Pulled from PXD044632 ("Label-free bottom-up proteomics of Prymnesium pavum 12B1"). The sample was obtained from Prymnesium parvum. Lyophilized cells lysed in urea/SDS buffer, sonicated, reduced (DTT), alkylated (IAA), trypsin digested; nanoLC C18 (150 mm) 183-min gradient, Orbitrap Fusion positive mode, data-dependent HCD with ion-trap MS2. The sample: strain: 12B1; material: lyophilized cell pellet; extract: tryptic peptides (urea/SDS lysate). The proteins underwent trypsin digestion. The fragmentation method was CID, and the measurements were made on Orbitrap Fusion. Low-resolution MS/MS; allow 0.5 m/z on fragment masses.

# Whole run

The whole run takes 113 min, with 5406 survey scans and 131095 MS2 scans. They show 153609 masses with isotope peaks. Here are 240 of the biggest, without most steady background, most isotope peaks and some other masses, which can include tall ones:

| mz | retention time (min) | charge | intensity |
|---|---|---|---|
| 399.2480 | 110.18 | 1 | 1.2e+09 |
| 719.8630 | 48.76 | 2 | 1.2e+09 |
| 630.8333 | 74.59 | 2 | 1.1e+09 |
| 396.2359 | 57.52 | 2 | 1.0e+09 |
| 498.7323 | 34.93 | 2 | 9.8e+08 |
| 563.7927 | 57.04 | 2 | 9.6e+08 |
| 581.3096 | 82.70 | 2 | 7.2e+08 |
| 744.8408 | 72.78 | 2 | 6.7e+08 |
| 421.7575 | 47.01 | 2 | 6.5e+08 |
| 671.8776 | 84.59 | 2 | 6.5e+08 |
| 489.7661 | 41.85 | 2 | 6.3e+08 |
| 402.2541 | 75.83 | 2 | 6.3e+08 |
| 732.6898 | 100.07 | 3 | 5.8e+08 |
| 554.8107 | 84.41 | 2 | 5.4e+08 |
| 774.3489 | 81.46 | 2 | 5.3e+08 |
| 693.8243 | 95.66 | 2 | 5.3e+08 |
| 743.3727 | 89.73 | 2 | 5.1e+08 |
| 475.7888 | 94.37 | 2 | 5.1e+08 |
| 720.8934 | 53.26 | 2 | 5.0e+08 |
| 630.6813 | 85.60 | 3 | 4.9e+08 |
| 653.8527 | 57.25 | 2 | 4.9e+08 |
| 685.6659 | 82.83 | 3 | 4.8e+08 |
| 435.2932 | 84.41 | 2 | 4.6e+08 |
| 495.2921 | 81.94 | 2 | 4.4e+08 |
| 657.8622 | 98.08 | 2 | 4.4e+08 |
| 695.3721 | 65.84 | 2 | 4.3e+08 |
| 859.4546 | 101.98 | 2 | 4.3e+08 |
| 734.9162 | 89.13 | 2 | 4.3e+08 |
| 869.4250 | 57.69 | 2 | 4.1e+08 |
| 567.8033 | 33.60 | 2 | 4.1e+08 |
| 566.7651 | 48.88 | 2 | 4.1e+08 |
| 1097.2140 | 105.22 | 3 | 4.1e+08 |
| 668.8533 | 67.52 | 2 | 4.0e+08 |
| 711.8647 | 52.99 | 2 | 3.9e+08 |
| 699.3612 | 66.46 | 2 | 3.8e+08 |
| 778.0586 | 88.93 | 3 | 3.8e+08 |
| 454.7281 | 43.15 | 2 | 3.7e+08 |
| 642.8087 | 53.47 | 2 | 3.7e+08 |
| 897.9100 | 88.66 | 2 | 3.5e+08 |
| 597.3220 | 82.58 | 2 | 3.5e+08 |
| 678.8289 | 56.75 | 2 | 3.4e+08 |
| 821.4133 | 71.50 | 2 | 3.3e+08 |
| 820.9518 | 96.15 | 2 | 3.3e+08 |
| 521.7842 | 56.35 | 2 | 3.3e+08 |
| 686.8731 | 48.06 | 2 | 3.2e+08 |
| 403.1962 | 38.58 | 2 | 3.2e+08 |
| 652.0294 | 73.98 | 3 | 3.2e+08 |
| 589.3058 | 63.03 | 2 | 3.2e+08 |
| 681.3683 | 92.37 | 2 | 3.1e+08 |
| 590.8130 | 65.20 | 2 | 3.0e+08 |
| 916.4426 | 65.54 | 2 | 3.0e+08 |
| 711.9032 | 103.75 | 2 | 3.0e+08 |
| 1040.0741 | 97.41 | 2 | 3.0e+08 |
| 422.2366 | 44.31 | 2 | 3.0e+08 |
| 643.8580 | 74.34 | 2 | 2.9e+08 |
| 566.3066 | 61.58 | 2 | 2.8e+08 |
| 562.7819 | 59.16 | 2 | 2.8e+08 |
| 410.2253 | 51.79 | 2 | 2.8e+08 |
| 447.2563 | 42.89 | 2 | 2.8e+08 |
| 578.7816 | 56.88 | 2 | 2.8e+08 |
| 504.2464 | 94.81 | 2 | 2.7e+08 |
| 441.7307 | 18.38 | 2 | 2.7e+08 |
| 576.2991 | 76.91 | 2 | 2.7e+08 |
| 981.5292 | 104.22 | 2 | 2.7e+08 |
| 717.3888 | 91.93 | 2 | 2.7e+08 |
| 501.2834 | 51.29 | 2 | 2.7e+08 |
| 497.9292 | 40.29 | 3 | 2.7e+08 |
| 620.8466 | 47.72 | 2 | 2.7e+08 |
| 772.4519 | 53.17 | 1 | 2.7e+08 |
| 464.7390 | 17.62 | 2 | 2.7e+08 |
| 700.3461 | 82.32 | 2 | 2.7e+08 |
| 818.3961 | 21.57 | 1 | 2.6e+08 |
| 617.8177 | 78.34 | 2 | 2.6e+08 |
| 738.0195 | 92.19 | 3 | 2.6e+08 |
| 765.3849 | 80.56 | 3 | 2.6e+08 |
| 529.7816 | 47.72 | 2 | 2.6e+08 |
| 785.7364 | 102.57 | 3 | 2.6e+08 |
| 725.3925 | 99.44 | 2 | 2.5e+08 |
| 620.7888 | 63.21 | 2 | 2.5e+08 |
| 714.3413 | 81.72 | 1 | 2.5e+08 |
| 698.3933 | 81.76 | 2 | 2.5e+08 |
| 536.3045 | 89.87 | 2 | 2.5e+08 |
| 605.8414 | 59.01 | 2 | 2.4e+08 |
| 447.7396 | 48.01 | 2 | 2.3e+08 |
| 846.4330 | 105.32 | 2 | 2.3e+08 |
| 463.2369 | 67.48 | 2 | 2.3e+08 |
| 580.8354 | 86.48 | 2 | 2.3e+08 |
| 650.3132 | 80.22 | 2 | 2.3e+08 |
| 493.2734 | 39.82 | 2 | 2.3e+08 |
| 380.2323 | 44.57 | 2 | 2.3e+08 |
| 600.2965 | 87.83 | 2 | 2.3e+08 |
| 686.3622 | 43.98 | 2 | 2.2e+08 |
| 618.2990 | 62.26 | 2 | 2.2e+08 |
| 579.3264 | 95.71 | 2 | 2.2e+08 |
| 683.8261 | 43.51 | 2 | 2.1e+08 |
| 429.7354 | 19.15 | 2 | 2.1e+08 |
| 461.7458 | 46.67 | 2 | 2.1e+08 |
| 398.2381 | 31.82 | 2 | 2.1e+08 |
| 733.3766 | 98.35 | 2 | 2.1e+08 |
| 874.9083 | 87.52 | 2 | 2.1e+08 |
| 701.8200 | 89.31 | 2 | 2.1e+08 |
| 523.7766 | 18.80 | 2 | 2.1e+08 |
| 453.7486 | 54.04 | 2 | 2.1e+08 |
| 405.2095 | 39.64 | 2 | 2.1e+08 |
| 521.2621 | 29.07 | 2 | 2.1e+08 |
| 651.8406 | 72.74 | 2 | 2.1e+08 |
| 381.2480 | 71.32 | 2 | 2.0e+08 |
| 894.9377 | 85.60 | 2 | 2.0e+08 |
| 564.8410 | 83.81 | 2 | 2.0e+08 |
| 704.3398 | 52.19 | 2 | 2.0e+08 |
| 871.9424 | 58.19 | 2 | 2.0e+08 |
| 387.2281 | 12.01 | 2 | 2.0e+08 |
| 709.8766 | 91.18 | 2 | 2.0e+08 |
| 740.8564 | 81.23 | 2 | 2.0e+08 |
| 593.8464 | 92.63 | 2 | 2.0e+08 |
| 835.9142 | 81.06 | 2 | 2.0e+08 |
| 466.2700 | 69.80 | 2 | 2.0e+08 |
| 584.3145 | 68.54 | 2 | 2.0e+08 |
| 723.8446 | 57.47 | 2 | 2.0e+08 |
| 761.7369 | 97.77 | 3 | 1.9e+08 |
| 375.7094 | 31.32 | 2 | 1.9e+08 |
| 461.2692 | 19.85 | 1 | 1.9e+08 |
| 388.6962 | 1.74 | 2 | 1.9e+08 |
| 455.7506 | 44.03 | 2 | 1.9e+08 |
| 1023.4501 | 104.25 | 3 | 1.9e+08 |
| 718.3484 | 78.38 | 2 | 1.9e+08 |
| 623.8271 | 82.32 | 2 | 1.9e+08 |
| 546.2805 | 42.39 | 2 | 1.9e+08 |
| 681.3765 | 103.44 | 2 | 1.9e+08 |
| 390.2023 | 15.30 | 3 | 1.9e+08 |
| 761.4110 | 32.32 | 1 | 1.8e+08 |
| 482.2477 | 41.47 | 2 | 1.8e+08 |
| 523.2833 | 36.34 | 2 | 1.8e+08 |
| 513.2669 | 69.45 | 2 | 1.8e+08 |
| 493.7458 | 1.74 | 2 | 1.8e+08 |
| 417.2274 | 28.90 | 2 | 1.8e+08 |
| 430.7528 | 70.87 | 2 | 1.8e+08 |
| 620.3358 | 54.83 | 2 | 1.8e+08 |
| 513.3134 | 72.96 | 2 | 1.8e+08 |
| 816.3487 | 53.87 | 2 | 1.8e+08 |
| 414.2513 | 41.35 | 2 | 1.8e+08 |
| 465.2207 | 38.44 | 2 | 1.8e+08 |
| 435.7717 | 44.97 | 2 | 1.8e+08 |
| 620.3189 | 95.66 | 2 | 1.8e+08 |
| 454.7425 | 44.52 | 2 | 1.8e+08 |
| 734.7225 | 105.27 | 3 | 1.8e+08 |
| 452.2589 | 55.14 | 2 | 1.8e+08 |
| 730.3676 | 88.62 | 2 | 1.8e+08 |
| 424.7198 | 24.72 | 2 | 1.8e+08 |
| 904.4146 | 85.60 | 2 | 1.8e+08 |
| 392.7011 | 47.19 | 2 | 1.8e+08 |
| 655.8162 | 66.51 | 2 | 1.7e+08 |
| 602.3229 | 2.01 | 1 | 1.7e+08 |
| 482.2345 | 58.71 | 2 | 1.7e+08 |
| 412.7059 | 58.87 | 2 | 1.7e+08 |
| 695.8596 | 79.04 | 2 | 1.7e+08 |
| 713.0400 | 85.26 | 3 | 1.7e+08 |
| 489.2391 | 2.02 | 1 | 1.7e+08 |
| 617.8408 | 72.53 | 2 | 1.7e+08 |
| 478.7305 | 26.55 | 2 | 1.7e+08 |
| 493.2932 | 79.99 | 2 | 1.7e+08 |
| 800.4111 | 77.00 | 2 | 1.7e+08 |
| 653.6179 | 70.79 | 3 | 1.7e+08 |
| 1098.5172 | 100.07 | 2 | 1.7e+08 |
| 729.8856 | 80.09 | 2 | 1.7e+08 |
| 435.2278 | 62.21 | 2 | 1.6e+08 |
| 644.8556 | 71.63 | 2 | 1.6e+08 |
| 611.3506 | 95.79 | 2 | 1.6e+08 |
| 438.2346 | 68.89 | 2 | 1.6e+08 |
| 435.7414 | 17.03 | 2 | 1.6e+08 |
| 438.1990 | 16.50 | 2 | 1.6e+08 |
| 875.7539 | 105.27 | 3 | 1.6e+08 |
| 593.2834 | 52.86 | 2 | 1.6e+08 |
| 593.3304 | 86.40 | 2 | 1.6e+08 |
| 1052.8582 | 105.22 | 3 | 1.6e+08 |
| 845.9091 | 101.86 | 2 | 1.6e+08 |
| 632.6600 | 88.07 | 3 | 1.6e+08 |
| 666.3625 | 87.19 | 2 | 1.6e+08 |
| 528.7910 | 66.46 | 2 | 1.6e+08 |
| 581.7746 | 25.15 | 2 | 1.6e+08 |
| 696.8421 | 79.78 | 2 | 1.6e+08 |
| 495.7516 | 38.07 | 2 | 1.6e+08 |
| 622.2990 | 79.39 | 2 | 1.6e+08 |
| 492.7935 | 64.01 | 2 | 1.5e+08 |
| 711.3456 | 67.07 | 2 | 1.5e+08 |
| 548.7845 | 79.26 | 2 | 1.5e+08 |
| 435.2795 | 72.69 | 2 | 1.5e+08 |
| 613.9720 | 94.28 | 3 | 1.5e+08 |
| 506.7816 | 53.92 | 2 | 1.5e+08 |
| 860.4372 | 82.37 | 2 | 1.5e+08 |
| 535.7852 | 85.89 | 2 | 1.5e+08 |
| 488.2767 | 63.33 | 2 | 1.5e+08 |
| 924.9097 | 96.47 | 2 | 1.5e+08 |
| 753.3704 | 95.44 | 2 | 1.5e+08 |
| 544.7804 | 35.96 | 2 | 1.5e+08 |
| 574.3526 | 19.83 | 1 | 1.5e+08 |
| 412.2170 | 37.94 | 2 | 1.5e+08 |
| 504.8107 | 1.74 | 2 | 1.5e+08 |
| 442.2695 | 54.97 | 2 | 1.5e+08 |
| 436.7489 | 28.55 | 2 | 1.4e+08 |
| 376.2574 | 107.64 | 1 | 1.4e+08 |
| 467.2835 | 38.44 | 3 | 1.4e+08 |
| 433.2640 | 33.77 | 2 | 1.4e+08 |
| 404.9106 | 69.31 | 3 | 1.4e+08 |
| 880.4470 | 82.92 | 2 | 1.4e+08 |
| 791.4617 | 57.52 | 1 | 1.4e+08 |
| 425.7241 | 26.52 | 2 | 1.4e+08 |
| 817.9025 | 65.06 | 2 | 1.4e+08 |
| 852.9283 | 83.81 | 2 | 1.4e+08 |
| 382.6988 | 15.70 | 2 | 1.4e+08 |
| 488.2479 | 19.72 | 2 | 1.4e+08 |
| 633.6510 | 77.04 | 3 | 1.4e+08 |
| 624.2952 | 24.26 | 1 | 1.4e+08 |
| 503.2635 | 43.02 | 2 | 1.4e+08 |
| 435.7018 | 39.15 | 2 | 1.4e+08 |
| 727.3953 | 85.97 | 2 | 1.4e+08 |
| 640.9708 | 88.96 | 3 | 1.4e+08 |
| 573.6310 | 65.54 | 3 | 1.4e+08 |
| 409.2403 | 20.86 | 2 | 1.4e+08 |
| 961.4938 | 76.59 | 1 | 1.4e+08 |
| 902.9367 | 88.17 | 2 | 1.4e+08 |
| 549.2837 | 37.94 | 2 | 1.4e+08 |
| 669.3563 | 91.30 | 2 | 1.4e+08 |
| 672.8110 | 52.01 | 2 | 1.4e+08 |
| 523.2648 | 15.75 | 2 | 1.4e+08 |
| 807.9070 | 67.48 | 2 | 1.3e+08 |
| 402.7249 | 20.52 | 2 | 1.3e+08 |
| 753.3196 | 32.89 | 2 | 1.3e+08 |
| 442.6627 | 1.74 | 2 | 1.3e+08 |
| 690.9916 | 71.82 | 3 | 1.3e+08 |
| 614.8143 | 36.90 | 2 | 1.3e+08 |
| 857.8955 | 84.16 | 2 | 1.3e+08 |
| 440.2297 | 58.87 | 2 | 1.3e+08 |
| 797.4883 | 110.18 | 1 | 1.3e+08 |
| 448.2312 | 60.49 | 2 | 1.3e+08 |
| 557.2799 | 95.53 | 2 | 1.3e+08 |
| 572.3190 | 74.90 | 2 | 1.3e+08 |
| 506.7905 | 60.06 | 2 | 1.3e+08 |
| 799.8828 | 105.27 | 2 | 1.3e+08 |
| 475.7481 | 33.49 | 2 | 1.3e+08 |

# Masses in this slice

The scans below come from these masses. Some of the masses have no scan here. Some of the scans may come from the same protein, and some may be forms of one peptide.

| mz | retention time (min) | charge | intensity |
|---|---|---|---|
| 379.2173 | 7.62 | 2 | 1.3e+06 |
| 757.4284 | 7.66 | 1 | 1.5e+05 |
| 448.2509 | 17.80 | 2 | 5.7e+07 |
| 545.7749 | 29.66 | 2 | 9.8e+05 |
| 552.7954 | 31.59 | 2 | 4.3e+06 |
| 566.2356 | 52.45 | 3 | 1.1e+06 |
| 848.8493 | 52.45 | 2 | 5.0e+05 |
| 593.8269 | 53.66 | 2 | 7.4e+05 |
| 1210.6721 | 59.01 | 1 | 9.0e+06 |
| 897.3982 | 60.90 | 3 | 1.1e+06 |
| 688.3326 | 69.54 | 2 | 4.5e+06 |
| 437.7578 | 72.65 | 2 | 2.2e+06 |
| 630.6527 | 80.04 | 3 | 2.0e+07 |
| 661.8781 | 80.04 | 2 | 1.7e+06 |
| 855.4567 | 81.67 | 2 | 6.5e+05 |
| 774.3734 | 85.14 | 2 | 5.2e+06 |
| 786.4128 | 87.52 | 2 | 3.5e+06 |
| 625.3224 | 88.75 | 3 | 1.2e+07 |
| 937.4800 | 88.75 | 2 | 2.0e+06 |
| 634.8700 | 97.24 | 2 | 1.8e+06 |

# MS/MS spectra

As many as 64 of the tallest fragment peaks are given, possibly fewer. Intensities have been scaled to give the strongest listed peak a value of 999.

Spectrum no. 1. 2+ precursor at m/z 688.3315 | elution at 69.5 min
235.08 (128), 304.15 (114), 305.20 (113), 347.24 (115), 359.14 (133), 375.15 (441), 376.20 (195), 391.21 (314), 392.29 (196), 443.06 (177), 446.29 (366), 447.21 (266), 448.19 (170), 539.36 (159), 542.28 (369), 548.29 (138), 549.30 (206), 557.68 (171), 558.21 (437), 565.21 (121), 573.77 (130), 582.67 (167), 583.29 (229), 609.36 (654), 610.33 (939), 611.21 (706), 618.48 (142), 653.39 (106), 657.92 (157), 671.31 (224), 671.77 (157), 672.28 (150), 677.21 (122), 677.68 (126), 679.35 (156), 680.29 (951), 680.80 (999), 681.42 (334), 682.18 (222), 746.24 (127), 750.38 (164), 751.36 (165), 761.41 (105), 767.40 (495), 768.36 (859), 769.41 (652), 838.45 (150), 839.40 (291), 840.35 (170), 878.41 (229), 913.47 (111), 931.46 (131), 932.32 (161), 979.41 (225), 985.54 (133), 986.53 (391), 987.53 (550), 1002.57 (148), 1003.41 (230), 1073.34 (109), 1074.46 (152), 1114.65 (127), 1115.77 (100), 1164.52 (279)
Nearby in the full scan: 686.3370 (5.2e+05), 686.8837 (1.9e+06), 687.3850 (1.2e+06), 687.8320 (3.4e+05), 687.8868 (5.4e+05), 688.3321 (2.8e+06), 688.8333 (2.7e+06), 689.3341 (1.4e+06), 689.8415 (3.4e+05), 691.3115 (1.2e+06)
ID: VYQFASAYAAER (near certain, 99%)
Source protein: phosphoribosylaminoimidazolesuccinocarboxamide synthase (AB1Y20_008033, A0AB34ITM0)
What each peak is: 235.08 (a2), 304.15 (y2), 375.15 (y3), 391.21 (b3), 446.29 (y4), 609.36 (y5 or b5), 680.29 (y6), 750.38 (b7-NH3 or y7-NH3), 767.40 (y7), 838.45 (y8), 913.47 (b8-NH3), 985.54 (y9)

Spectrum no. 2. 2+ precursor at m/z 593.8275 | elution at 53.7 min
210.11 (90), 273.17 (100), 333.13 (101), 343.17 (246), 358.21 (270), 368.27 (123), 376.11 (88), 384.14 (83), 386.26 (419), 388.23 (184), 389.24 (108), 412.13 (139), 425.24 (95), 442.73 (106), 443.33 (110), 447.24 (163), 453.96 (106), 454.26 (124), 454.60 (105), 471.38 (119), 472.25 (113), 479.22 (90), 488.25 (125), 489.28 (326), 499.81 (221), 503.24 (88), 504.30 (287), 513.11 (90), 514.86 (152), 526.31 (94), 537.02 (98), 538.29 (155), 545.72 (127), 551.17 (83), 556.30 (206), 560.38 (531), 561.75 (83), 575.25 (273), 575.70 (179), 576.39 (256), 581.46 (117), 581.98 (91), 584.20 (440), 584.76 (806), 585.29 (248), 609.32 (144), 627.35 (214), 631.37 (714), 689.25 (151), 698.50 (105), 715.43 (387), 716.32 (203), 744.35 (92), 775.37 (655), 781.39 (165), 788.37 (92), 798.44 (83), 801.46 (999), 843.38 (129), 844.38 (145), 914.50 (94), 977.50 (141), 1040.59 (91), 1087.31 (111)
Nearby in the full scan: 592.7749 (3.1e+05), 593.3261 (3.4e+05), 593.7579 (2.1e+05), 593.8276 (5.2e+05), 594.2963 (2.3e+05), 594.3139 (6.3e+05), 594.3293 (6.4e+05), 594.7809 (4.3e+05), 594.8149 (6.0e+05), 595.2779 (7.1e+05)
ID: SAGGIGLAATNVR (near certain, 99%)
Source protein: Ribonucleoside-diphosphate reductase (AB1Y20_001262, A0AB34K761)
What each peak is: 273.17 (b4), 358.21 (a5), 368.27 (b5-H2O), 386.26 (b5), 388.23 (y3), 425.24 (b6-H2O), 443.33 (b6), 489.28 (y4), 514.86 (y11 2+), 538.29 (b7-H2O), 556.30 (b7), 560.38 (y5), 584.76 (precursor-H2O 2+), 609.32 (b8-H2O), 627.35 (b8), 631.37 (y6), 698.50 (b9), 744.35 (y7), 781.39 (b10-H2O), 801.46 (y8), 914.50 (y9)

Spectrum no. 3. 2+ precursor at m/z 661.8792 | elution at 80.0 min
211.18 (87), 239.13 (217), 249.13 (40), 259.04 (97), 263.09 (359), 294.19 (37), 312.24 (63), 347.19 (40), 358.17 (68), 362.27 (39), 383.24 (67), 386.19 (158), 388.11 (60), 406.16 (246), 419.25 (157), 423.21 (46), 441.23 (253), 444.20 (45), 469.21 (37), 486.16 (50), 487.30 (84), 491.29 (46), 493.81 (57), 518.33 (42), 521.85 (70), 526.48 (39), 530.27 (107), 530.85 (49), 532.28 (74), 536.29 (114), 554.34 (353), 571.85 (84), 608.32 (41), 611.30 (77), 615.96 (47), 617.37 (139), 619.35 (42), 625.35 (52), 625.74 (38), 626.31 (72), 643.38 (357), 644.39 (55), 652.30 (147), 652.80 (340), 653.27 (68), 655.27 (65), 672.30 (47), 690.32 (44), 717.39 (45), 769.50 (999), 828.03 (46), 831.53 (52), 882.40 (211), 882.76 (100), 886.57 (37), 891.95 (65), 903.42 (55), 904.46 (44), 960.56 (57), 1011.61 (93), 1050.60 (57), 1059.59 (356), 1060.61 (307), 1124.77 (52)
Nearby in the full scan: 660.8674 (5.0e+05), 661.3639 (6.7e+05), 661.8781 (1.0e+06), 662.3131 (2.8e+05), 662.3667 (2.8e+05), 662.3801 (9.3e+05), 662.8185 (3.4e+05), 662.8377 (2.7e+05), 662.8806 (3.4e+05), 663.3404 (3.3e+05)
ID: TPLELPPEVVTK (near certain, 99%)
Source protein: phosphoribosylaminoimidazolesuccinocarboxamide synthase (AB1Y20_008033, A0AB34ITM0)
What each peak is: 294.19 (b3-H2O), 312.24 (b3), 347.19 (y3), 423.21 (b4-H2O), 441.23 (b4), 536.29 (b5-H2O), 554.34 (b5), 652.80 (precursor-H2O 2+), 769.50 (y7), 882.40 (y8), 1011.61 (y9), 1124.77 (y10)

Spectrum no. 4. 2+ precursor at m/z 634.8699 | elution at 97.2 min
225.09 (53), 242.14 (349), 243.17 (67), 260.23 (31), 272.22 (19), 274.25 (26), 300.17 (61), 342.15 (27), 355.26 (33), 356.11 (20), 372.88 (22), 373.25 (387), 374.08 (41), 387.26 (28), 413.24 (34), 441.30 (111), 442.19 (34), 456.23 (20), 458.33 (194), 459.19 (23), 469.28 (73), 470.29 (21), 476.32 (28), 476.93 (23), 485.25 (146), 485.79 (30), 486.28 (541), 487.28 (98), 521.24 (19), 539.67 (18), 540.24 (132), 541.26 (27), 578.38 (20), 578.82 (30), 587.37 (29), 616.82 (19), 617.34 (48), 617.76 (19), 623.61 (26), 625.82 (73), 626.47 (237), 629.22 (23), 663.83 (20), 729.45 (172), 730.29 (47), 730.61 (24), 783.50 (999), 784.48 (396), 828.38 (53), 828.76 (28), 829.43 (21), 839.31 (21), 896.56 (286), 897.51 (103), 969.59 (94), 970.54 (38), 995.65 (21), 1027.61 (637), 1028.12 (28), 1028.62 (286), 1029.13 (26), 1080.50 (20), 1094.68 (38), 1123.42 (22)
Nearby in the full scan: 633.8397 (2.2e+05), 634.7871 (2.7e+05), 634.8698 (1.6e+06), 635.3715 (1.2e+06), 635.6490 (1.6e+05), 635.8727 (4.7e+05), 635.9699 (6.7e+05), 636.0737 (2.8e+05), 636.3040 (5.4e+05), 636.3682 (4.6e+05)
ID: LQMLPVEAIVR (near certain, 99%)
Source protein: phosphoribosylaminoimidazolesuccinocarboxamide synthase (AB1Y20_008033, A0AB34ITM0)
What each peak is: 225.09 (b2-NH3), 242.14 (b2), 274.25 (y2), 355.26 (b3-H2O), 373.25 (b3), 374.08 (b3 iso1), 387.26 (y3), 441.30 (y4-NH3), 442.19 (y4-NH3 iso1), 458.33 (y4), 459.19 (y4 iso1), 469.28 (b4-NH3), 470.29 (b4-NH3 iso1), 486.28 (b4), 487.28 (b4 iso1), 578.38 (y10 2+), 587.37 (y5), 783.50 (y7), 784.48 (y7 iso1), 896.56 (y8), 897.51 (y8 iso1), 995.65 (b9), 1027.61 (y9), 1094.68 (b10)

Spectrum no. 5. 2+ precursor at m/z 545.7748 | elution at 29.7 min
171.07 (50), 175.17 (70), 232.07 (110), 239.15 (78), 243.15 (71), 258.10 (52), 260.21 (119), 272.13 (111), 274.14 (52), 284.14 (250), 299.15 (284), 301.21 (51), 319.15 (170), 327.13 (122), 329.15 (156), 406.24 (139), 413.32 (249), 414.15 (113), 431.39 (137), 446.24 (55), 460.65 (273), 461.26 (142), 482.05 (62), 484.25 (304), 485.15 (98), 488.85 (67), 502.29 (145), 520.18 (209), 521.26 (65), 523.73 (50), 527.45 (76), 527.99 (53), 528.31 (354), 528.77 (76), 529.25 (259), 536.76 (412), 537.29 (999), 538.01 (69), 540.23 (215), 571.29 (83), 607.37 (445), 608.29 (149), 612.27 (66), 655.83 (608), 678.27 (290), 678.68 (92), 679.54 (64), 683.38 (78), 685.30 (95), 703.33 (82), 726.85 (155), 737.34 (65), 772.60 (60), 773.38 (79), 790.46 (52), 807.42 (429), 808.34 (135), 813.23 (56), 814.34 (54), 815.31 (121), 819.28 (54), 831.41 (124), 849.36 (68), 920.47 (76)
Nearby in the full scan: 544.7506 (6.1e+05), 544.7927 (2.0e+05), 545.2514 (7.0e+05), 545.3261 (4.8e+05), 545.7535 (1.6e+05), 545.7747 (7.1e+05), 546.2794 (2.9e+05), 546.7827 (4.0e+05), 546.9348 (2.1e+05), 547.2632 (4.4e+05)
ID: GLIEASNSSGR (near certain, 99%)
Source protein: Serine/threonine-protein phosphatase (AB1Y20_015280, A0AB34K029)
What each peak is: 171.07 (b2), 175.17 (y1), 232.07 (y2), 284.14 (b3), 301.21 (y3-H2O), 319.15 (y3), 406.24 (y4), 413.32 (b4), 460.65 (y9 2+), 484.25 (b5), 485.15 (b5 iso1), 520.18 (y5), 521.26 (y5 iso1), 536.76 (precursor-H2O 2+), 571.29 (b6), 607.37 (y6), 608.29 (y6 iso1), 678.27 (y7), 685.30 (b7), 807.42 (y8), 808.34 (y8 iso1), 831.41 (a9), 920.47 (y9)

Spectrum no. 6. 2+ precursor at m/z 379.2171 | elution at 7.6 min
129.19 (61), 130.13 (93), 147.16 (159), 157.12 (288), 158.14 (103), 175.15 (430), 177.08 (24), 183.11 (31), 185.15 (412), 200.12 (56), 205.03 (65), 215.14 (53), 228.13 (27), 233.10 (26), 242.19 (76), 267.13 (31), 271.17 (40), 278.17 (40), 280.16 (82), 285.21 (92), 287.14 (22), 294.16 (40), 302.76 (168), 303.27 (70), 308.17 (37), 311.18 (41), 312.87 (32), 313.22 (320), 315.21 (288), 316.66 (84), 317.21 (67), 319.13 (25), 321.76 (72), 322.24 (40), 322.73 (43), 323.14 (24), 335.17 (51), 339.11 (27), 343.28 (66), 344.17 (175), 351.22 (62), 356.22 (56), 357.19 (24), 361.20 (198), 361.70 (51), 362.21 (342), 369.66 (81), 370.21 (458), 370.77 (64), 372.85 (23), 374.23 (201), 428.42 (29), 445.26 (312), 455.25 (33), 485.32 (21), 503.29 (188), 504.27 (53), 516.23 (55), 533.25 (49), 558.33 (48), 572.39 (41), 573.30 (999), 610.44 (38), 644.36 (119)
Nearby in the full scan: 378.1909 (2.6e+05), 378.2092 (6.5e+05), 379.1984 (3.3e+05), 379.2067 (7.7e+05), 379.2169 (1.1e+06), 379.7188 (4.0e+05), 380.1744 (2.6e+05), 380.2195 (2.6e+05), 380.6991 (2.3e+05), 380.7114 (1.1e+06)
ID: LAGAAAQR (very likely, 95%)
Source protein: (S)-ureidoglycine aminohydrolase cupin domain-containing protein (AB1Y20_007418, A0AB34IVD6)
What each peak is: 157.12 (a2 or y1-H2O), 175.15 (y1), 185.15 (b2), 242.19 (b3), 285.21 (y2-H2O or a4), 303.27 (y2), 313.22 (b4), 370.21 (precursor-H2O 2+), 374.23 (y3), 445.26 (y4), 455.25 (b6), 516.23 (y5), 573.30 (y6), 644.36 (y7)

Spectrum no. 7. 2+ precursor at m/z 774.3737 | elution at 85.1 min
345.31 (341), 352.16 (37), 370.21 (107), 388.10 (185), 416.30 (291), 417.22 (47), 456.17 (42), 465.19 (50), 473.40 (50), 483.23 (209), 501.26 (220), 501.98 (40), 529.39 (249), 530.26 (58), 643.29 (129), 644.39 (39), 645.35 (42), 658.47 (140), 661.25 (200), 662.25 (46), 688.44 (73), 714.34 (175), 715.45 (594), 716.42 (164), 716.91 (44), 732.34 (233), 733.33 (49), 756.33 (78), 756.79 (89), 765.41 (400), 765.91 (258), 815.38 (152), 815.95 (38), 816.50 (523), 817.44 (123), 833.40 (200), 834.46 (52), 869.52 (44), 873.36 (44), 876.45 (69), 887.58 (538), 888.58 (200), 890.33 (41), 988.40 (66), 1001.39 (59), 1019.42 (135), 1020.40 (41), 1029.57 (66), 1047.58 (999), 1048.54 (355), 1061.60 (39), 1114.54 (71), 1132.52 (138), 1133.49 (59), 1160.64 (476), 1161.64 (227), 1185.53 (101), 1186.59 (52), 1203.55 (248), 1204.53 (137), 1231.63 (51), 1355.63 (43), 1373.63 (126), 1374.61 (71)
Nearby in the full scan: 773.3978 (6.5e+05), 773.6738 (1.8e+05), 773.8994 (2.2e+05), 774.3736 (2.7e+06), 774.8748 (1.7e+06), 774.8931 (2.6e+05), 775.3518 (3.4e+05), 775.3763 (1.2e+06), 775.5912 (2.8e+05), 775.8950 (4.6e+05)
ID: DGSGALC[Carbamidomethyl]ATGELAGLR (near certain, 99%)
Source protein: phosphoribosylaminoimidazolesuccinocarboxamide synthase (AB1Y20_008033, A0AB34ITM0)
What each peak is: 345.31 (y3), 370.21 (b5-H2O), 388.10 (b5), 416.30 (y4), 417.22 (y4 iso1), 473.40 (a6), 483.23 (b6-H2O), 501.26 (b6), 529.39 (y5), 530.26 (y5 iso1), 643.29 (b7-H2O), 644.39 (b7-H2O iso1), 658.47 (y6), 661.25 (b7), 662.25 (b7 iso1), 688.44 (y14 2+), 714.34 (b8-H2O), 715.45 (y7), 716.42 (y7 iso1), 716.91 (y15 2+), 732.34 (b8), 733.33 (b8 iso1), 765.41 (precursor-H2O 2+), 815.38 (b9-H2O), 816.50 (y8), 817.44 (y8 iso1), 833.40 (b9), 834.46 (b9 iso1), 869.52 (y9-H2O), 873.36 (b10-NH3), 887.58 (y9), 888.58 (y9 iso1), 890.33 (b10), 1001.39 (b11-H2O), 1019.42 (b11), 1020.40 (b11 iso1), 1029.57 (y10-H2O), 1047.58 (y10), 1048.54 (y10 iso1), 1114.54 (b12-H2O), 1132.52 (b12), 1133.49 (b12 iso1), 1160.64 (y11), 1161.64 (y11 iso1), 1185.53 (b13-H2O), 1186.59 (b13-H2O iso1), 1203.55 (b13), 1204.53 (b13 iso1), 1231.63 (y12), 1355.63 (b15-H2O), 1373.63 (b15), 1374.61 (b15 iso1)

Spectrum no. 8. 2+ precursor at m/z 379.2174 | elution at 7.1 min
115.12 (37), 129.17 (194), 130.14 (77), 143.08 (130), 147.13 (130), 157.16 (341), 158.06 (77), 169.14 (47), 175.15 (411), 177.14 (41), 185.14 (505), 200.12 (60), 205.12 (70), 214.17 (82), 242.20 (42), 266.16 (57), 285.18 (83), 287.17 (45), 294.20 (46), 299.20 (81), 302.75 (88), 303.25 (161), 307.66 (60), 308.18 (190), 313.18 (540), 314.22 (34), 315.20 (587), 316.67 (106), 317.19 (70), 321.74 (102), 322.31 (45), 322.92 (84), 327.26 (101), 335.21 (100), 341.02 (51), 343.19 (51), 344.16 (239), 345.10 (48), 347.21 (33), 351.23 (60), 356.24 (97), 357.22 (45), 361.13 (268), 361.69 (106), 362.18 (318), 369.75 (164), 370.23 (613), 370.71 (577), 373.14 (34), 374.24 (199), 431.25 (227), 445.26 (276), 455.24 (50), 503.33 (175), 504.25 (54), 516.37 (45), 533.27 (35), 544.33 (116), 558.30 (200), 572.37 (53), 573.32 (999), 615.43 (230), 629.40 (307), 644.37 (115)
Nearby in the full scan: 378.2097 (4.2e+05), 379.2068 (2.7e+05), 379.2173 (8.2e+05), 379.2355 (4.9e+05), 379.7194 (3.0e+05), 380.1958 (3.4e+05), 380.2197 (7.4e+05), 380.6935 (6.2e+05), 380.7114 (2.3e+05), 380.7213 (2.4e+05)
Same precursor as scan 6. The peaks in common include that scan's b6, y1, y2, y3, y4, y5, y6 and y7.
ID: LAGAAAQR (likely, 80%) or ALQAAGAR (long shot, 20%)
The fragments do not clearly separate these candidates.
Source protein: (S)-ureidoglycine aminohydrolase cupin domain-containing protein (AB1Y20_007418, A0AB34IVD6), if the peptide is right
What each peak is (best match): 157.16 (a2), 175.15 (y1), 185.14 (b2), 214.17 (a3), 242.20 (b3), 285.18 (y2-H2O or a4), 287.17 (y6 2+), 303.25 (y2), 313.18 (b4), 356.24 (y3-H2O or a5), 370.23 (precursor-H2O 2+), 374.24 (y3), 445.26 (y4), 455.24 (b6), 516.37 (y5), 573.32 (y6), 644.37 (y7)

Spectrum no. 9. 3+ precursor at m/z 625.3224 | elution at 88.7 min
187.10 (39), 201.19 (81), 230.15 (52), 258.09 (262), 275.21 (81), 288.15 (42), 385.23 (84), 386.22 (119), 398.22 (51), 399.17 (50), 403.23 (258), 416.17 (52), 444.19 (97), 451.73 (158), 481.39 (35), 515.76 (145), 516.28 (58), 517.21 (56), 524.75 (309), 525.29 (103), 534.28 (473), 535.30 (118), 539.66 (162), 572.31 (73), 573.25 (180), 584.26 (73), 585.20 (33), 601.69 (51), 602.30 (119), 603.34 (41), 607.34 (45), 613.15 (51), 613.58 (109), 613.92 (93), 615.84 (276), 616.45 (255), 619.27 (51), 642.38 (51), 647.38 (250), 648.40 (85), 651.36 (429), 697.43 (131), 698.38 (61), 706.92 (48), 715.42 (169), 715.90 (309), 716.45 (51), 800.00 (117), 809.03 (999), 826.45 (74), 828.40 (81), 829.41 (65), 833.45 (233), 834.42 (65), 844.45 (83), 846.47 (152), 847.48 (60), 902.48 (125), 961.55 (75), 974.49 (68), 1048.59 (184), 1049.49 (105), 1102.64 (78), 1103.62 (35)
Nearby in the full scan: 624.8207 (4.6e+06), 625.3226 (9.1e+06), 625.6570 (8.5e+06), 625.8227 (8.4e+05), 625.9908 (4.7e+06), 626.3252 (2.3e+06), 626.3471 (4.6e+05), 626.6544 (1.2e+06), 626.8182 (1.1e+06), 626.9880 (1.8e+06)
ID: AWWEGTIKPQMTAGGLK (near certain, 99%)
Source protein: AAA domain-containing protein (AB1Y20_020639, A0AB34JVR8)
What each peak is: 230.15 (a2), 258.09 (b2), 403.23 (y8 2+), 416.17 (a3), 444.19 (b3), 451.73 (y9 2+), 515.76 (y10 2+), 539.66 (y15 3+), 572.31 (y11 2+), 573.25 (b4), 613.92 (y12-H2O 2+), 642.38 (y13-H2O 2+), 651.36 (y13 2+), 715.42 (b12 2+), 809.03 (y15 2+), 826.45 (b7-H2O), 844.45 (b7), 902.48 (y9)

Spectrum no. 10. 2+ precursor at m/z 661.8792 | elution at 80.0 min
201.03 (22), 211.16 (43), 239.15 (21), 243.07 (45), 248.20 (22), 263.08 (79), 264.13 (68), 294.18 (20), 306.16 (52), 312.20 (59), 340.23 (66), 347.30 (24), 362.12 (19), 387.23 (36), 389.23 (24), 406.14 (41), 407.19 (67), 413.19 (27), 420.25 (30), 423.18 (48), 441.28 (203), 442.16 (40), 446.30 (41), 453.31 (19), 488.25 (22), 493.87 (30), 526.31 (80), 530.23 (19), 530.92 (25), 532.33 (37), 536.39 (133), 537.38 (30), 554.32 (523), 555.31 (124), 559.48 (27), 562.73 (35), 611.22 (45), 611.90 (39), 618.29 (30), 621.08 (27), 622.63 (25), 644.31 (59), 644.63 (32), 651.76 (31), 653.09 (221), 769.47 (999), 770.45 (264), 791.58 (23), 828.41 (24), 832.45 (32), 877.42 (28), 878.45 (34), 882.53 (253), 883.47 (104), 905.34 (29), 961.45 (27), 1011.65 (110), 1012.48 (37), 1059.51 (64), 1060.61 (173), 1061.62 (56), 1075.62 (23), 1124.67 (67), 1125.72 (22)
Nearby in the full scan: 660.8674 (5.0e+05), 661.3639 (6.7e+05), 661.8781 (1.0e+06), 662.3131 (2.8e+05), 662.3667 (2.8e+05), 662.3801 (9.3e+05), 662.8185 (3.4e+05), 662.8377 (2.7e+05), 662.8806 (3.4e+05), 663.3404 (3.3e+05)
Same precursor as scan 3 and at about the same time. The peaks in common include scan 3's b3, b4, b5, y3, y7, y8, y9 and y10.
ID: TPLELPPEVVTK (near certain, 99%)
Source protein: phosphoribosylaminoimidazolesuccinocarboxamide synthase (AB1Y20_008033, A0AB34ITM0)
What each peak is: 248.20 (y2), 294.18 (b3-H2O), 312.20 (b3), 347.30 (y3), 413.19 (a4), 423.18 (b4-H2O), 441.28 (b4), 442.16 (b4 iso1), 446.30 (y4), 526.31 (a5), 536.39 (b5-H2O), 537.38 (b5-H2O iso1), 554.32 (b5), 555.31 (b5 iso1), 653.09 (precursor-H2O 2+), 769.47 (y7), 770.45 (y7 iso1), 877.42 (b8), 882.53 (y8), 883.47 (y8 iso1), 1011.65 (y9), 1012.48 (y9 iso1), 1075.62 (b10), 1124.67 (y10), 1125.72 (y10 iso1)

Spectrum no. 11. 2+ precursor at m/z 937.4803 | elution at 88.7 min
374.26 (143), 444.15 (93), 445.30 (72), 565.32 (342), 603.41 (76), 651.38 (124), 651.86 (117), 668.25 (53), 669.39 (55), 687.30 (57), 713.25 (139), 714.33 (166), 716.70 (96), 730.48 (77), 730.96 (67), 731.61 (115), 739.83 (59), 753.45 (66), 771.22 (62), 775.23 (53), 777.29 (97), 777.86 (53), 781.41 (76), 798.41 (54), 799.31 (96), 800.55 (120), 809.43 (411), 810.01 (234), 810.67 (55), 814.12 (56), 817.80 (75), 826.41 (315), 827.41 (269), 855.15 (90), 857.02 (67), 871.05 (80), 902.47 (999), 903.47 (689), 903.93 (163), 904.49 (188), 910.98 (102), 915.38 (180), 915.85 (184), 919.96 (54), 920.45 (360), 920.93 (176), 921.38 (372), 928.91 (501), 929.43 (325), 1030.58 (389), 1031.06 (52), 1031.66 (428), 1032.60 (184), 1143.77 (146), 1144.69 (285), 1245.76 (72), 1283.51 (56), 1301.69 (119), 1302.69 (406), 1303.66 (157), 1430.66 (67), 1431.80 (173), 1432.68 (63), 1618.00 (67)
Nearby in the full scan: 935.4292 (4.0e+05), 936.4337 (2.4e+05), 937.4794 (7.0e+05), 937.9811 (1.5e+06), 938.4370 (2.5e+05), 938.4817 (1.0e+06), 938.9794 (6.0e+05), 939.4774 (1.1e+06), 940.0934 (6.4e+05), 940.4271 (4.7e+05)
Same neutral mass as scan 9, in a different charge state and at about the same time. Recurring here: that scan's b3, y9 and y13 2+.
ID: AWWEGTIKPQMTAGGLK (very likely, 90%)
Source protein: AAA domain-containing protein (AB1Y20_020639, A0AB34JVR8)
What each peak is: 374.26 (y4), 444.15 (b3), 651.38 (y13 2+), 713.25 (b6-H2O), 714.33 (b6-NH3), 731.61 (b6), 826.41 (b7-H2O), 902.47 (y9), 903.47 (y9 iso1), 928.91 (precursor-H2O 2+), 929.43 (precursor-NH3 2+), 1030.58 (y10), 1143.77 (y11), 1301.69 (y13), 1430.66 (y14)

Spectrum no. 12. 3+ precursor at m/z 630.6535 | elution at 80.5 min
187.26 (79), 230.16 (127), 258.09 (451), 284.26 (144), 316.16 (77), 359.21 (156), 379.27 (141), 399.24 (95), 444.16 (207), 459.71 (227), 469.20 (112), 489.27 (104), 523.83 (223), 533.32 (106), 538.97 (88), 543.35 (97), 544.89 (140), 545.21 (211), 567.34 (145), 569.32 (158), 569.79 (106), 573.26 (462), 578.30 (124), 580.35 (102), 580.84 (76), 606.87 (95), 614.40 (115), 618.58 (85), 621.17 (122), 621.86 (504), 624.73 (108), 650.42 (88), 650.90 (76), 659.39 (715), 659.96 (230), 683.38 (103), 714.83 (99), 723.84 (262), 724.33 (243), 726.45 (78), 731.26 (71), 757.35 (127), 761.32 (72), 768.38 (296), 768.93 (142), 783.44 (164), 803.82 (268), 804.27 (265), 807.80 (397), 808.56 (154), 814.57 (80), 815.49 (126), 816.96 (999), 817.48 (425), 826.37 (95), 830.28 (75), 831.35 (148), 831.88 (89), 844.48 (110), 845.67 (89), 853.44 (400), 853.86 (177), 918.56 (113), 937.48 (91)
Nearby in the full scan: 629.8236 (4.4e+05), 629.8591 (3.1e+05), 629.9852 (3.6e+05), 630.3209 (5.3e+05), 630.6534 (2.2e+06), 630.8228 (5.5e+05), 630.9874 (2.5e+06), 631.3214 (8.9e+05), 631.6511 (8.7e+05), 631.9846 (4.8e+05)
Compared with scan 11, this peptide measures about 15.99 Da heavier. Shared peaks include that scan's b3 and b6. Shifted by that mass, divided by the ion's charge: scan 11's y9 to 918.56, y13 2+ to 659.39.
ID: AWWEGTIKPQM[Oxidation]TAGGLK (near certain, 99%)
Source protein: AAA domain-containing protein (AB1Y20_020639, A0AB34JVR8)
What each peak is: 230.16 (a2), 258.09 (b2), 444.16 (b3), 459.71 (y9 2+), 523.83 (y10 2+), 545.21 (y15 3+ or a4), 573.26 (b4), 580.35 (y11 2+), 621.86 (y12-H2O 2+), 624.73 (precursor-H2O 3+), 659.39 (y13 2+), 723.84 (y14 2+ or b12 2+), 731.26 (b6), 816.96 (y15 2+), 826.37 (b7-H2O), 844.48 (b7), 918.56 (y9)

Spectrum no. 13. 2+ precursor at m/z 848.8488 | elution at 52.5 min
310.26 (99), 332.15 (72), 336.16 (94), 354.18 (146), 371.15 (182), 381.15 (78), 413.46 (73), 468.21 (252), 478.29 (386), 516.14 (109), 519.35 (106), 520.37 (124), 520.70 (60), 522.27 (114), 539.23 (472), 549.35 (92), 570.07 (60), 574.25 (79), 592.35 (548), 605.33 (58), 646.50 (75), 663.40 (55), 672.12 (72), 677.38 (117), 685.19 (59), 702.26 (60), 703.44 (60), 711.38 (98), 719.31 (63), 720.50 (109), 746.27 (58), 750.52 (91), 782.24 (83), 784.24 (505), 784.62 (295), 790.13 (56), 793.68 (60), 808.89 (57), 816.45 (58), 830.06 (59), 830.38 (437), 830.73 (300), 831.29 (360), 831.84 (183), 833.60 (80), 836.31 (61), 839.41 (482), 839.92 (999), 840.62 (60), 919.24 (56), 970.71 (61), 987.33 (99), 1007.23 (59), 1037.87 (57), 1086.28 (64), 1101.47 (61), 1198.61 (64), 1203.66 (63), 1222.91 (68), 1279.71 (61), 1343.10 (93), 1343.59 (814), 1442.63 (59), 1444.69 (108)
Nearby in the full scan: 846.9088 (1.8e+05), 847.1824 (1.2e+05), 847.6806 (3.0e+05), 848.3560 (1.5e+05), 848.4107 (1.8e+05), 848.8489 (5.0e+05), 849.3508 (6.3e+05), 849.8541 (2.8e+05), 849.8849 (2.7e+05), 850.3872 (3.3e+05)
ID: DHTPC[Carbamidomethyl]VFYSDNGER (near certain, 99%)
Source protein: Eukaryotic translation initiation factor 3 subunit I (AB1Y20_000857, A0AB34KBL3)
What each peak is: 336.16 (b3-H2O), 354.18 (b3), 677.38 (y6), 839.92 (precursor-H2O 2+), 987.33 (y8), 1343.59 (y11), 1444.69 (y12)

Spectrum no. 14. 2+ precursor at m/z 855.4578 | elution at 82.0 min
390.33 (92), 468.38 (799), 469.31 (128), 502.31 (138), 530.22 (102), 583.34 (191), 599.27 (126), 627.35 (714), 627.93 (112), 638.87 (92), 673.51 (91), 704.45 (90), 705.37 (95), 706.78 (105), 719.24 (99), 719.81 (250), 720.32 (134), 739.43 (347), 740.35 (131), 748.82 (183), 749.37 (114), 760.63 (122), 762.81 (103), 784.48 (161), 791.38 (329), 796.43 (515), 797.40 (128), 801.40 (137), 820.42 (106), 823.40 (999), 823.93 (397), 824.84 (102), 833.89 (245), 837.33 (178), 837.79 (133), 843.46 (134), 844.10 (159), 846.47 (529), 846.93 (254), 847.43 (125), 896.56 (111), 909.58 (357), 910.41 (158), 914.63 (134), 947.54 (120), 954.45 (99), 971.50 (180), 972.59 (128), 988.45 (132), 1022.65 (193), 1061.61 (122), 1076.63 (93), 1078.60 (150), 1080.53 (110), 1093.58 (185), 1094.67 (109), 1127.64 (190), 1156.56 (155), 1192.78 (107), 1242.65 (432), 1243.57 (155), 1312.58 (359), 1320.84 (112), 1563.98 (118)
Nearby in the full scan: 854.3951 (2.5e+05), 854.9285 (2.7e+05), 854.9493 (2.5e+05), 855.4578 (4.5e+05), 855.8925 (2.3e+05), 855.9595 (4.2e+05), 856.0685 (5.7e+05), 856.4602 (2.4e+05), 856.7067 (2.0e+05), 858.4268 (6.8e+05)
ID: STNSGAVAIIGGVDPPVR (near certain, 99%)
Source protein: Serine/threonine-protein phosphatase (AB1Y20_015280, A0AB34K029)
What each peak is: 390.33 (b4), 468.38 (y4), 469.31 (y4 iso1), 583.34 (y5), 599.27 (b7-H2O), 704.45 (y15 2+), 739.43 (y7), 740.35 (y7 iso1), 784.48 (b9-NH3), 796.43 (y8), 797.40 (y8 iso1), 801.40 (b9), 846.47 (precursor-H2O 2+), 896.56 (b10-H2O), 909.58 (y9), 910.41 (y9 iso1), 914.63 (b10), 954.45 (b11-NH3), 971.50 (b11), 972.59 (b11 iso1), 1022.65 (y10), 1076.63 (y11-NH3), 1093.58 (y11), 1094.67 (y11 iso1), 1127.64 (b13), 1192.78 (y12), 1242.65 (b14), 1243.57 (b14 iso1), 1320.84 (y14)

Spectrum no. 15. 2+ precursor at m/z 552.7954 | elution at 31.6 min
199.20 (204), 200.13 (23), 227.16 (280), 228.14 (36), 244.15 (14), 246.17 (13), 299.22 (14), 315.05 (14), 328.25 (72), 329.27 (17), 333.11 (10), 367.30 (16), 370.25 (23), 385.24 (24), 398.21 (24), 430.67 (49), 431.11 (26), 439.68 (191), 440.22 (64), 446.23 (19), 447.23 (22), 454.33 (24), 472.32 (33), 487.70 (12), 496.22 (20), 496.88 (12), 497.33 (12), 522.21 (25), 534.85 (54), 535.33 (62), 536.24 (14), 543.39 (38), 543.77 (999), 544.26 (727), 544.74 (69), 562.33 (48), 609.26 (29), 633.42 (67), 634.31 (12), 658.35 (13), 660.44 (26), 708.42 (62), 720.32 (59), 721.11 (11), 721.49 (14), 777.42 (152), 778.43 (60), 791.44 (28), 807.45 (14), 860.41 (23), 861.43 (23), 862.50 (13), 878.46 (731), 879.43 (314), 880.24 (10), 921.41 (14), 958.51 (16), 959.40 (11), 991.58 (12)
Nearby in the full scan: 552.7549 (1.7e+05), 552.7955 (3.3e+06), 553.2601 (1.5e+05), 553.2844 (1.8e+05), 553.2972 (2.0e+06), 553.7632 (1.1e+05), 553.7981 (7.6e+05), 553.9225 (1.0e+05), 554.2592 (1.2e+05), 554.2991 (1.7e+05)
ID: LLTGSADNSVK (near certain, 99%)
Source protein: Eukaryotic translation initiation factor 3 subunit I (AB1Y20_000857, A0AB34KBL3)
What each peak is: 199.20 (a2), 227.16 (b2), 246.17 (y2), 328.25 (b3), 385.24 (b4), 439.68 (y9 2+), 447.23 (y4), 454.33 (b5-H2O), 472.32 (b5), 543.39 (b6), 543.77 (precursor-H2O 2+), 562.33 (y5), 633.42 (y6), 634.31 (y6 iso1), 658.35 (b7), 720.32 (y7), 777.42 (y8), 778.43 (y8 iso1), 860.41 (y9-H2O), 878.46 (y9), 879.43 (y9 iso1), 958.51 (b10), 959.40 (b10 iso1)

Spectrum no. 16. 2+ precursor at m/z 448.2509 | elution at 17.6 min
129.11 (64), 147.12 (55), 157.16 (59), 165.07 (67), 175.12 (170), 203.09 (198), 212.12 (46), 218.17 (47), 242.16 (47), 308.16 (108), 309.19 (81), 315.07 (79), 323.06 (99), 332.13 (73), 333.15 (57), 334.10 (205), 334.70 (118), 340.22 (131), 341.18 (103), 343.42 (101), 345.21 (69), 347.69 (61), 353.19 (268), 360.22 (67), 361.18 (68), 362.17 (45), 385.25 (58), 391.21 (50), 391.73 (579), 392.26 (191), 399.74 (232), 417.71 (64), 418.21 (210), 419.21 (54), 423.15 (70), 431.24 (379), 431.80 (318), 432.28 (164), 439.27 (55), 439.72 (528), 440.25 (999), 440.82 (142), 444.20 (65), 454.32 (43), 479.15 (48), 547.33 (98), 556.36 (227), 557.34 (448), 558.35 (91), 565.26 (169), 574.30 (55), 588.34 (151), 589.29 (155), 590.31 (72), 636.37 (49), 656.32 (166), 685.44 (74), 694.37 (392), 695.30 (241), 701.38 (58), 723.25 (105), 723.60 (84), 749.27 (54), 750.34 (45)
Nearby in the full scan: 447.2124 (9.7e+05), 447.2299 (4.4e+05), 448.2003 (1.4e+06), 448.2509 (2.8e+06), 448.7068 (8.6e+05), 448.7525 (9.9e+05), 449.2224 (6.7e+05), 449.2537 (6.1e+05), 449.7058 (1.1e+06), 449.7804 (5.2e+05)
ID: NPNNLPVK (long shot, 35%) or another sequence or form (likely, 65%)
Source protein: Uncharacterized protein (AB1Y20_015601, A0AB34JYY5), if the peptide is right
What each peak is: 129.11 (y1-H2O), 147.12 (y1), 212.12 (b2), 308.16 (b3-H2O), 343.42 (y3), 423.15 (b4-NH3), 439.72 (precursor-H2O 2+), 440.25 (b4), 749.27 (b7)

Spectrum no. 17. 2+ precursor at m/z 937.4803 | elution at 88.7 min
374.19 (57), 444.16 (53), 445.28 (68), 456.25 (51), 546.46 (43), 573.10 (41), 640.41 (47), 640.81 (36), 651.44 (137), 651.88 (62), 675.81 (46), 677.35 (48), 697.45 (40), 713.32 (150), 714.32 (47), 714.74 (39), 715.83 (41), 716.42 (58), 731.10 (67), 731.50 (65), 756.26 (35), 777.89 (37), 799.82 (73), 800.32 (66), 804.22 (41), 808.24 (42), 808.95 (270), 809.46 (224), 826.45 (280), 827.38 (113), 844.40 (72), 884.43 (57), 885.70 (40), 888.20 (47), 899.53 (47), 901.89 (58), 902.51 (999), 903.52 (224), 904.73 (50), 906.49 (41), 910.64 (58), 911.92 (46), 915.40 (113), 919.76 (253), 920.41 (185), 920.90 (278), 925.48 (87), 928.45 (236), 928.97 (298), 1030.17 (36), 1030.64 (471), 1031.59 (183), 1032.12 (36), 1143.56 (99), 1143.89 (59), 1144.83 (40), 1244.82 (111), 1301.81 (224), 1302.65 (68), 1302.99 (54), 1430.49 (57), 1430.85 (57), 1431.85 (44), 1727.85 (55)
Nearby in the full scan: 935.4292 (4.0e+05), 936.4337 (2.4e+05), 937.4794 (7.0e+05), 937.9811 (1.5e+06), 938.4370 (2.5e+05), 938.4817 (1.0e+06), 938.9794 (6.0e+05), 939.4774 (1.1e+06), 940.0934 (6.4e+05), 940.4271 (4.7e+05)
The same precursor as scan 11 and at about the same time. Recurring here: scan 11's b6, y4, y9, y10, y11, y13, y13 2+ and y14.
ID: AWWEGTIKPQMTAGGLK (near certain, 99%)
Source protein: AAA domain-containing protein (AB1Y20_020639, A0AB34JVR8)
What each peak is: 374.19 (y4), 444.16 (b3), 445.28 (y5), 546.46 (y6), 651.44 (y13 2+), 677.35 (y7), 713.32 (b6-H2O), 714.32 (b6-H2O iso1), 731.50 (b6), 808.95 (y15 2+), 826.45 (b7-H2O), 827.38 (b7-H2O iso1), 844.40 (b7), 884.43 (y9-H2O), 902.51 (y9), 903.52 (y9 iso1), 928.45 (precursor-H2O 2+), 1030.64 (y10), 1031.59 (y10 iso1), 1143.56 (y11), 1244.82 (y12), 1301.81 (y13), 1302.65 (y13 iso1), 1430.85 (y14), 1431.85 (y14 iso1), 1727.85 (b16)

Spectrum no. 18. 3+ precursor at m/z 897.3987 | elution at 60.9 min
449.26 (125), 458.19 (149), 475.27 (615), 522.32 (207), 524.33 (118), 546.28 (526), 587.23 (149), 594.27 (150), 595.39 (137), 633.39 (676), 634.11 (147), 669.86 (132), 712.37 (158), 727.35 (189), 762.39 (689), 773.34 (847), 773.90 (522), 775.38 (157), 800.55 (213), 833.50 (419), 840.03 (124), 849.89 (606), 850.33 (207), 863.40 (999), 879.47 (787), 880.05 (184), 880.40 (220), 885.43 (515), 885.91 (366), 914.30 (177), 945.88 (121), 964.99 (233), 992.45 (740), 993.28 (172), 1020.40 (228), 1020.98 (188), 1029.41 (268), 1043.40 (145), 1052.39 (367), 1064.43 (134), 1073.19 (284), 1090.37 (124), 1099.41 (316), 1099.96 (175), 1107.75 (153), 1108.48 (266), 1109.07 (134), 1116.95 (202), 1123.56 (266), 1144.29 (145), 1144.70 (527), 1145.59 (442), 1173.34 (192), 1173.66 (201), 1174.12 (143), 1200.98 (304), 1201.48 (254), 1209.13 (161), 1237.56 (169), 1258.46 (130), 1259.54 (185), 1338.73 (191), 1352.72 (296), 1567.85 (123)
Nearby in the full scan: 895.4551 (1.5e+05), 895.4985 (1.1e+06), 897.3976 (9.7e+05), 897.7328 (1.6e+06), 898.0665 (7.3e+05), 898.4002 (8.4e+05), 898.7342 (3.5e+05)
ID: ATTALENVNEHTATNMETESAGQDR (near certain, 99%)
Source protein: Serine/threonine-protein phosphatase (AB1Y20_015280, A0AB34K029)
What each peak is: 458.19 (y4-NH3 or b5), 475.27 (y4), 546.28 (y5), 633.39 (y6), 669.86 (y12 2+), 727.35 (b14 2+), 762.39 (y7), 775.38 (b15-H2O 2+), 800.55 (b8), 849.89 (b16 2+), 863.40 (y8), 880.05 (y16-H2O 2+), 945.88 (y17 2+), 964.99 (b18 2+), 992.45 (y9), 993.28 (y9 iso1), 1029.41 (b19 2+), 1043.40 (b10 or y19-H2O 2+), 1052.39 (y19 2+), 1073.19 (b20 2+), 1116.95 (y20 2+), 1123.56 (y10), 1173.66 (y21 2+), 1200.98 (b23 2+), 1209.13 (y22 2+), 1237.56 (y11), 1258.46 (b24 2+), 1259.54 (y23 2+), 1338.73 (y12), 1352.72 (b13), 1567.85 (b15)

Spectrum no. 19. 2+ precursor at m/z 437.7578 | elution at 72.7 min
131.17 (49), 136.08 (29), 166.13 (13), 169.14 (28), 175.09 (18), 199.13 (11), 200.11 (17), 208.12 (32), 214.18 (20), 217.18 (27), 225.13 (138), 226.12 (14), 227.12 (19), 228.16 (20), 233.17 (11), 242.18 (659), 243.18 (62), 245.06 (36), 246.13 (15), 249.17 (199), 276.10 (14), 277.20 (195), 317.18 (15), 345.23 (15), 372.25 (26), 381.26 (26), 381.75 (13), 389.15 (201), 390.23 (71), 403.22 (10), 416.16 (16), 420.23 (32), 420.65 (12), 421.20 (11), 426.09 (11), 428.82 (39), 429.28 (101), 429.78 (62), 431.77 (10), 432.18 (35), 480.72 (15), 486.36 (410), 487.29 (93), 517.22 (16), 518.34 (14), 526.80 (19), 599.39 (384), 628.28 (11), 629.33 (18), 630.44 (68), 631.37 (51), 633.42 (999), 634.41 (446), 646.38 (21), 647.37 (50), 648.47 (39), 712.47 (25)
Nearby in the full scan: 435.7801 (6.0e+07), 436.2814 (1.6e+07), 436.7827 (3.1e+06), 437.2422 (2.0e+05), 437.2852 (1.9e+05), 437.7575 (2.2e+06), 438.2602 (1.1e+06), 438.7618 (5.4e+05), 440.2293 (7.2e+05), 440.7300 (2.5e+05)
ID: LQFPLTR (very likely, 85%) or another sequence or form (long shot, 15%)
Source protein: Serine/threonine-protein phosphatase (AB1Y20_015280, A0AB34K029)
What each peak is: 214.18 (a2), 225.13 (b2-NH3), 242.18 (b2), 381.26 (y6 2+), 389.15 (y3 or b3), 428.82 (precursor-H2O 2+), 486.36 (y4), 487.29 (y4 iso1), 599.39 (b5), 633.42 (y5), 634.41 (y5 iso1)

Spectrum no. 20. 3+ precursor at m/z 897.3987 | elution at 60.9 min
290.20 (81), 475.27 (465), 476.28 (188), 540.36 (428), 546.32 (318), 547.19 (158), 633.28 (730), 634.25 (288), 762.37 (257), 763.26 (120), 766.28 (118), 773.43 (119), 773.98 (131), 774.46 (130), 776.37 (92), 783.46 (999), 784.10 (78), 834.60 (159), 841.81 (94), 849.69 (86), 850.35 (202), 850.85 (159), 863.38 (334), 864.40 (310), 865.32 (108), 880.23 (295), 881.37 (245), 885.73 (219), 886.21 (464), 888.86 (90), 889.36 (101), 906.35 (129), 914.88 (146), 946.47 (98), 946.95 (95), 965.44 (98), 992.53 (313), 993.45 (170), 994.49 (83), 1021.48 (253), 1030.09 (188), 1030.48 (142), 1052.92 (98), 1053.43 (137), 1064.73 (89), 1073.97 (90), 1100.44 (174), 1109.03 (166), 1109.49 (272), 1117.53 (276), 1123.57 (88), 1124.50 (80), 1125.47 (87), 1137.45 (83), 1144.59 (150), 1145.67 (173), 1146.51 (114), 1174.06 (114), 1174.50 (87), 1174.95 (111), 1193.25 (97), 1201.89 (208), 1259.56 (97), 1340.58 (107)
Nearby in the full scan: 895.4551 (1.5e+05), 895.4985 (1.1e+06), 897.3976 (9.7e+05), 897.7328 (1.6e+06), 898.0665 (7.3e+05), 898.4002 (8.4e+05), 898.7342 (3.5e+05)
The same precursor as scan 18 and at about the same time. The peaks in common include scan 18's y4, y5, y6, y7, y8, y9, y10 and y23 2+.
ID: ATTALENVNEHTATNMETESAGQDR (near certain, 98%)
Source protein: Serine/threonine-protein phosphatase (AB1Y20_015280, A0AB34K029)
What each peak is: 290.20 (y2), 475.27 (y4), 476.28 (y4 iso1), 546.32 (y5), 633.28 (y6), 634.25 (y6 iso1), 762.37 (y7), 763.26 (y7 iso1), 783.46 (b8-NH3), 784.10 (b15 2+), 863.38 (y8), 888.86 (y16 2+), 992.53 (y9), 993.45 (y9 iso1), 1123.57 (y10), 1259.56 (y23 2+)

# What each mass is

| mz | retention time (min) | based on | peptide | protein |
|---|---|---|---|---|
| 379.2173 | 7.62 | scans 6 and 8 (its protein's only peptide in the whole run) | LAGAAAQR | (S)-ureidoglycine aminohydrolase cupin domain-containing protein (A0AB34IVD6) (rests on one peptide) |
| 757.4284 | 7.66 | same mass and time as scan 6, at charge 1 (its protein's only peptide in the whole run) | LAGAAAQR | (S)-ureidoglycine aminohydrolase cupin domain-containing protein (A0AB34IVD6) (rests on one peptide) |
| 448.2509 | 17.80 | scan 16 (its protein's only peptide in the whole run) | NPNNLPVK (only a guess) | Uncharacterized protein (A0AB34JYY5), if the peptide is right (rests on one peptide) |
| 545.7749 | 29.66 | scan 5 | GLIEASNSSGR | Serine/threonine-protein phosphatase (A0AB34K029) |
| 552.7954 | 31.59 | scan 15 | LLTGSADNSVK | Eukaryotic translation initiation factor 3 subunit I (A0AB34KBL3) |
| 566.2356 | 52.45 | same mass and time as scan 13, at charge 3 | DHTPC[Carbamidomethyl]VFYSDNGER | Eukaryotic translation initiation factor 3 subunit I (A0AB34KBL3) |
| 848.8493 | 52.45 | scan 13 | DHTPC[Carbamidomethyl]VFYSDNGER | Eukaryotic translation initiation factor 3 subunit I (A0AB34KBL3) |
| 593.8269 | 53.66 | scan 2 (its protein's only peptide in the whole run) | SAGGIGLAATNVR | Ribonucleoside-diphosphate reductase (A0AB34K761) (rests on one peptide) |
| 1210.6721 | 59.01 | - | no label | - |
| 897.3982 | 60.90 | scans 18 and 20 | ATTALENVNEHTATNMETESAGQDR | Serine/threonine-protein phosphatase (A0AB34K029) |
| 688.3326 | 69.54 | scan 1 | VYQFASAYAAER | phosphoribosylaminoimidazolesuccinocarboxamide synthase (A0AB34ITM0) |
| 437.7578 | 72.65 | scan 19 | LQFPLTR | Serine/threonine-protein phosphatase (A0AB34K029) |
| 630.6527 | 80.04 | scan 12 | AWWEGTIKPQM[Oxidation]TAGGLK | AAA domain-containing protein (A0AB34JVR8) |
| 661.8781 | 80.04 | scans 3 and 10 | TPLELPPEVVTK | phosphoribosylaminoimidazolesuccinocarboxamide synthase (A0AB34ITM0) |
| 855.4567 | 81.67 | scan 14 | STNSGAVAIIGGVDPPVR | Serine/threonine-protein phosphatase (A0AB34K029) |
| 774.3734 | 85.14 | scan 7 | DGSGALC[Carbamidomethyl]ATGELAGLR | phosphoribosylaminoimidazolesuccinocarboxamide synthase (A0AB34ITM0) |
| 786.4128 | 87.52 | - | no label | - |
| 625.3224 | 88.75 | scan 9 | AWWEGTIKPQMTAGGLK | AAA domain-containing protein (A0AB34JVR8) |
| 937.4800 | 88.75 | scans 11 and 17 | AWWEGTIKPQMTAGGLK | AAA domain-containing protein (A0AB34JVR8) |
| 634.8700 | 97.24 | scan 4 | LQMLPVEAIVR | phosphoribosylaminoimidazolesuccinocarboxamide synthase (A0AB34ITM0) |

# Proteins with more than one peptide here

- Scans 1, 3, 4, 7 and 10: 4 peptides of phosphoribosylaminoimidazolesuccinocarboxamide synthase (AB1Y20_008033, A0AB34ITM0). These scans cover residues 4-19, 112-122, 198-209 and 278-289 of its 308 residues.
- Scans 5, 14, 18, 19 and 20: 4 peptides of Serine/threonine-protein phosphatase (AB1Y20_015280, A0AB34K029). These scans cover residues 118-124, 425-442, 666-676 and 684-708 of its 782 residues.
- Scans 13 and 15: 2 peptides of Eukaryotic translation initiation factor 3 subunit I (AB1Y20_000857, A0AB34KBL3). These scans cover residues 66-79 and 102-112 of its 370 residues.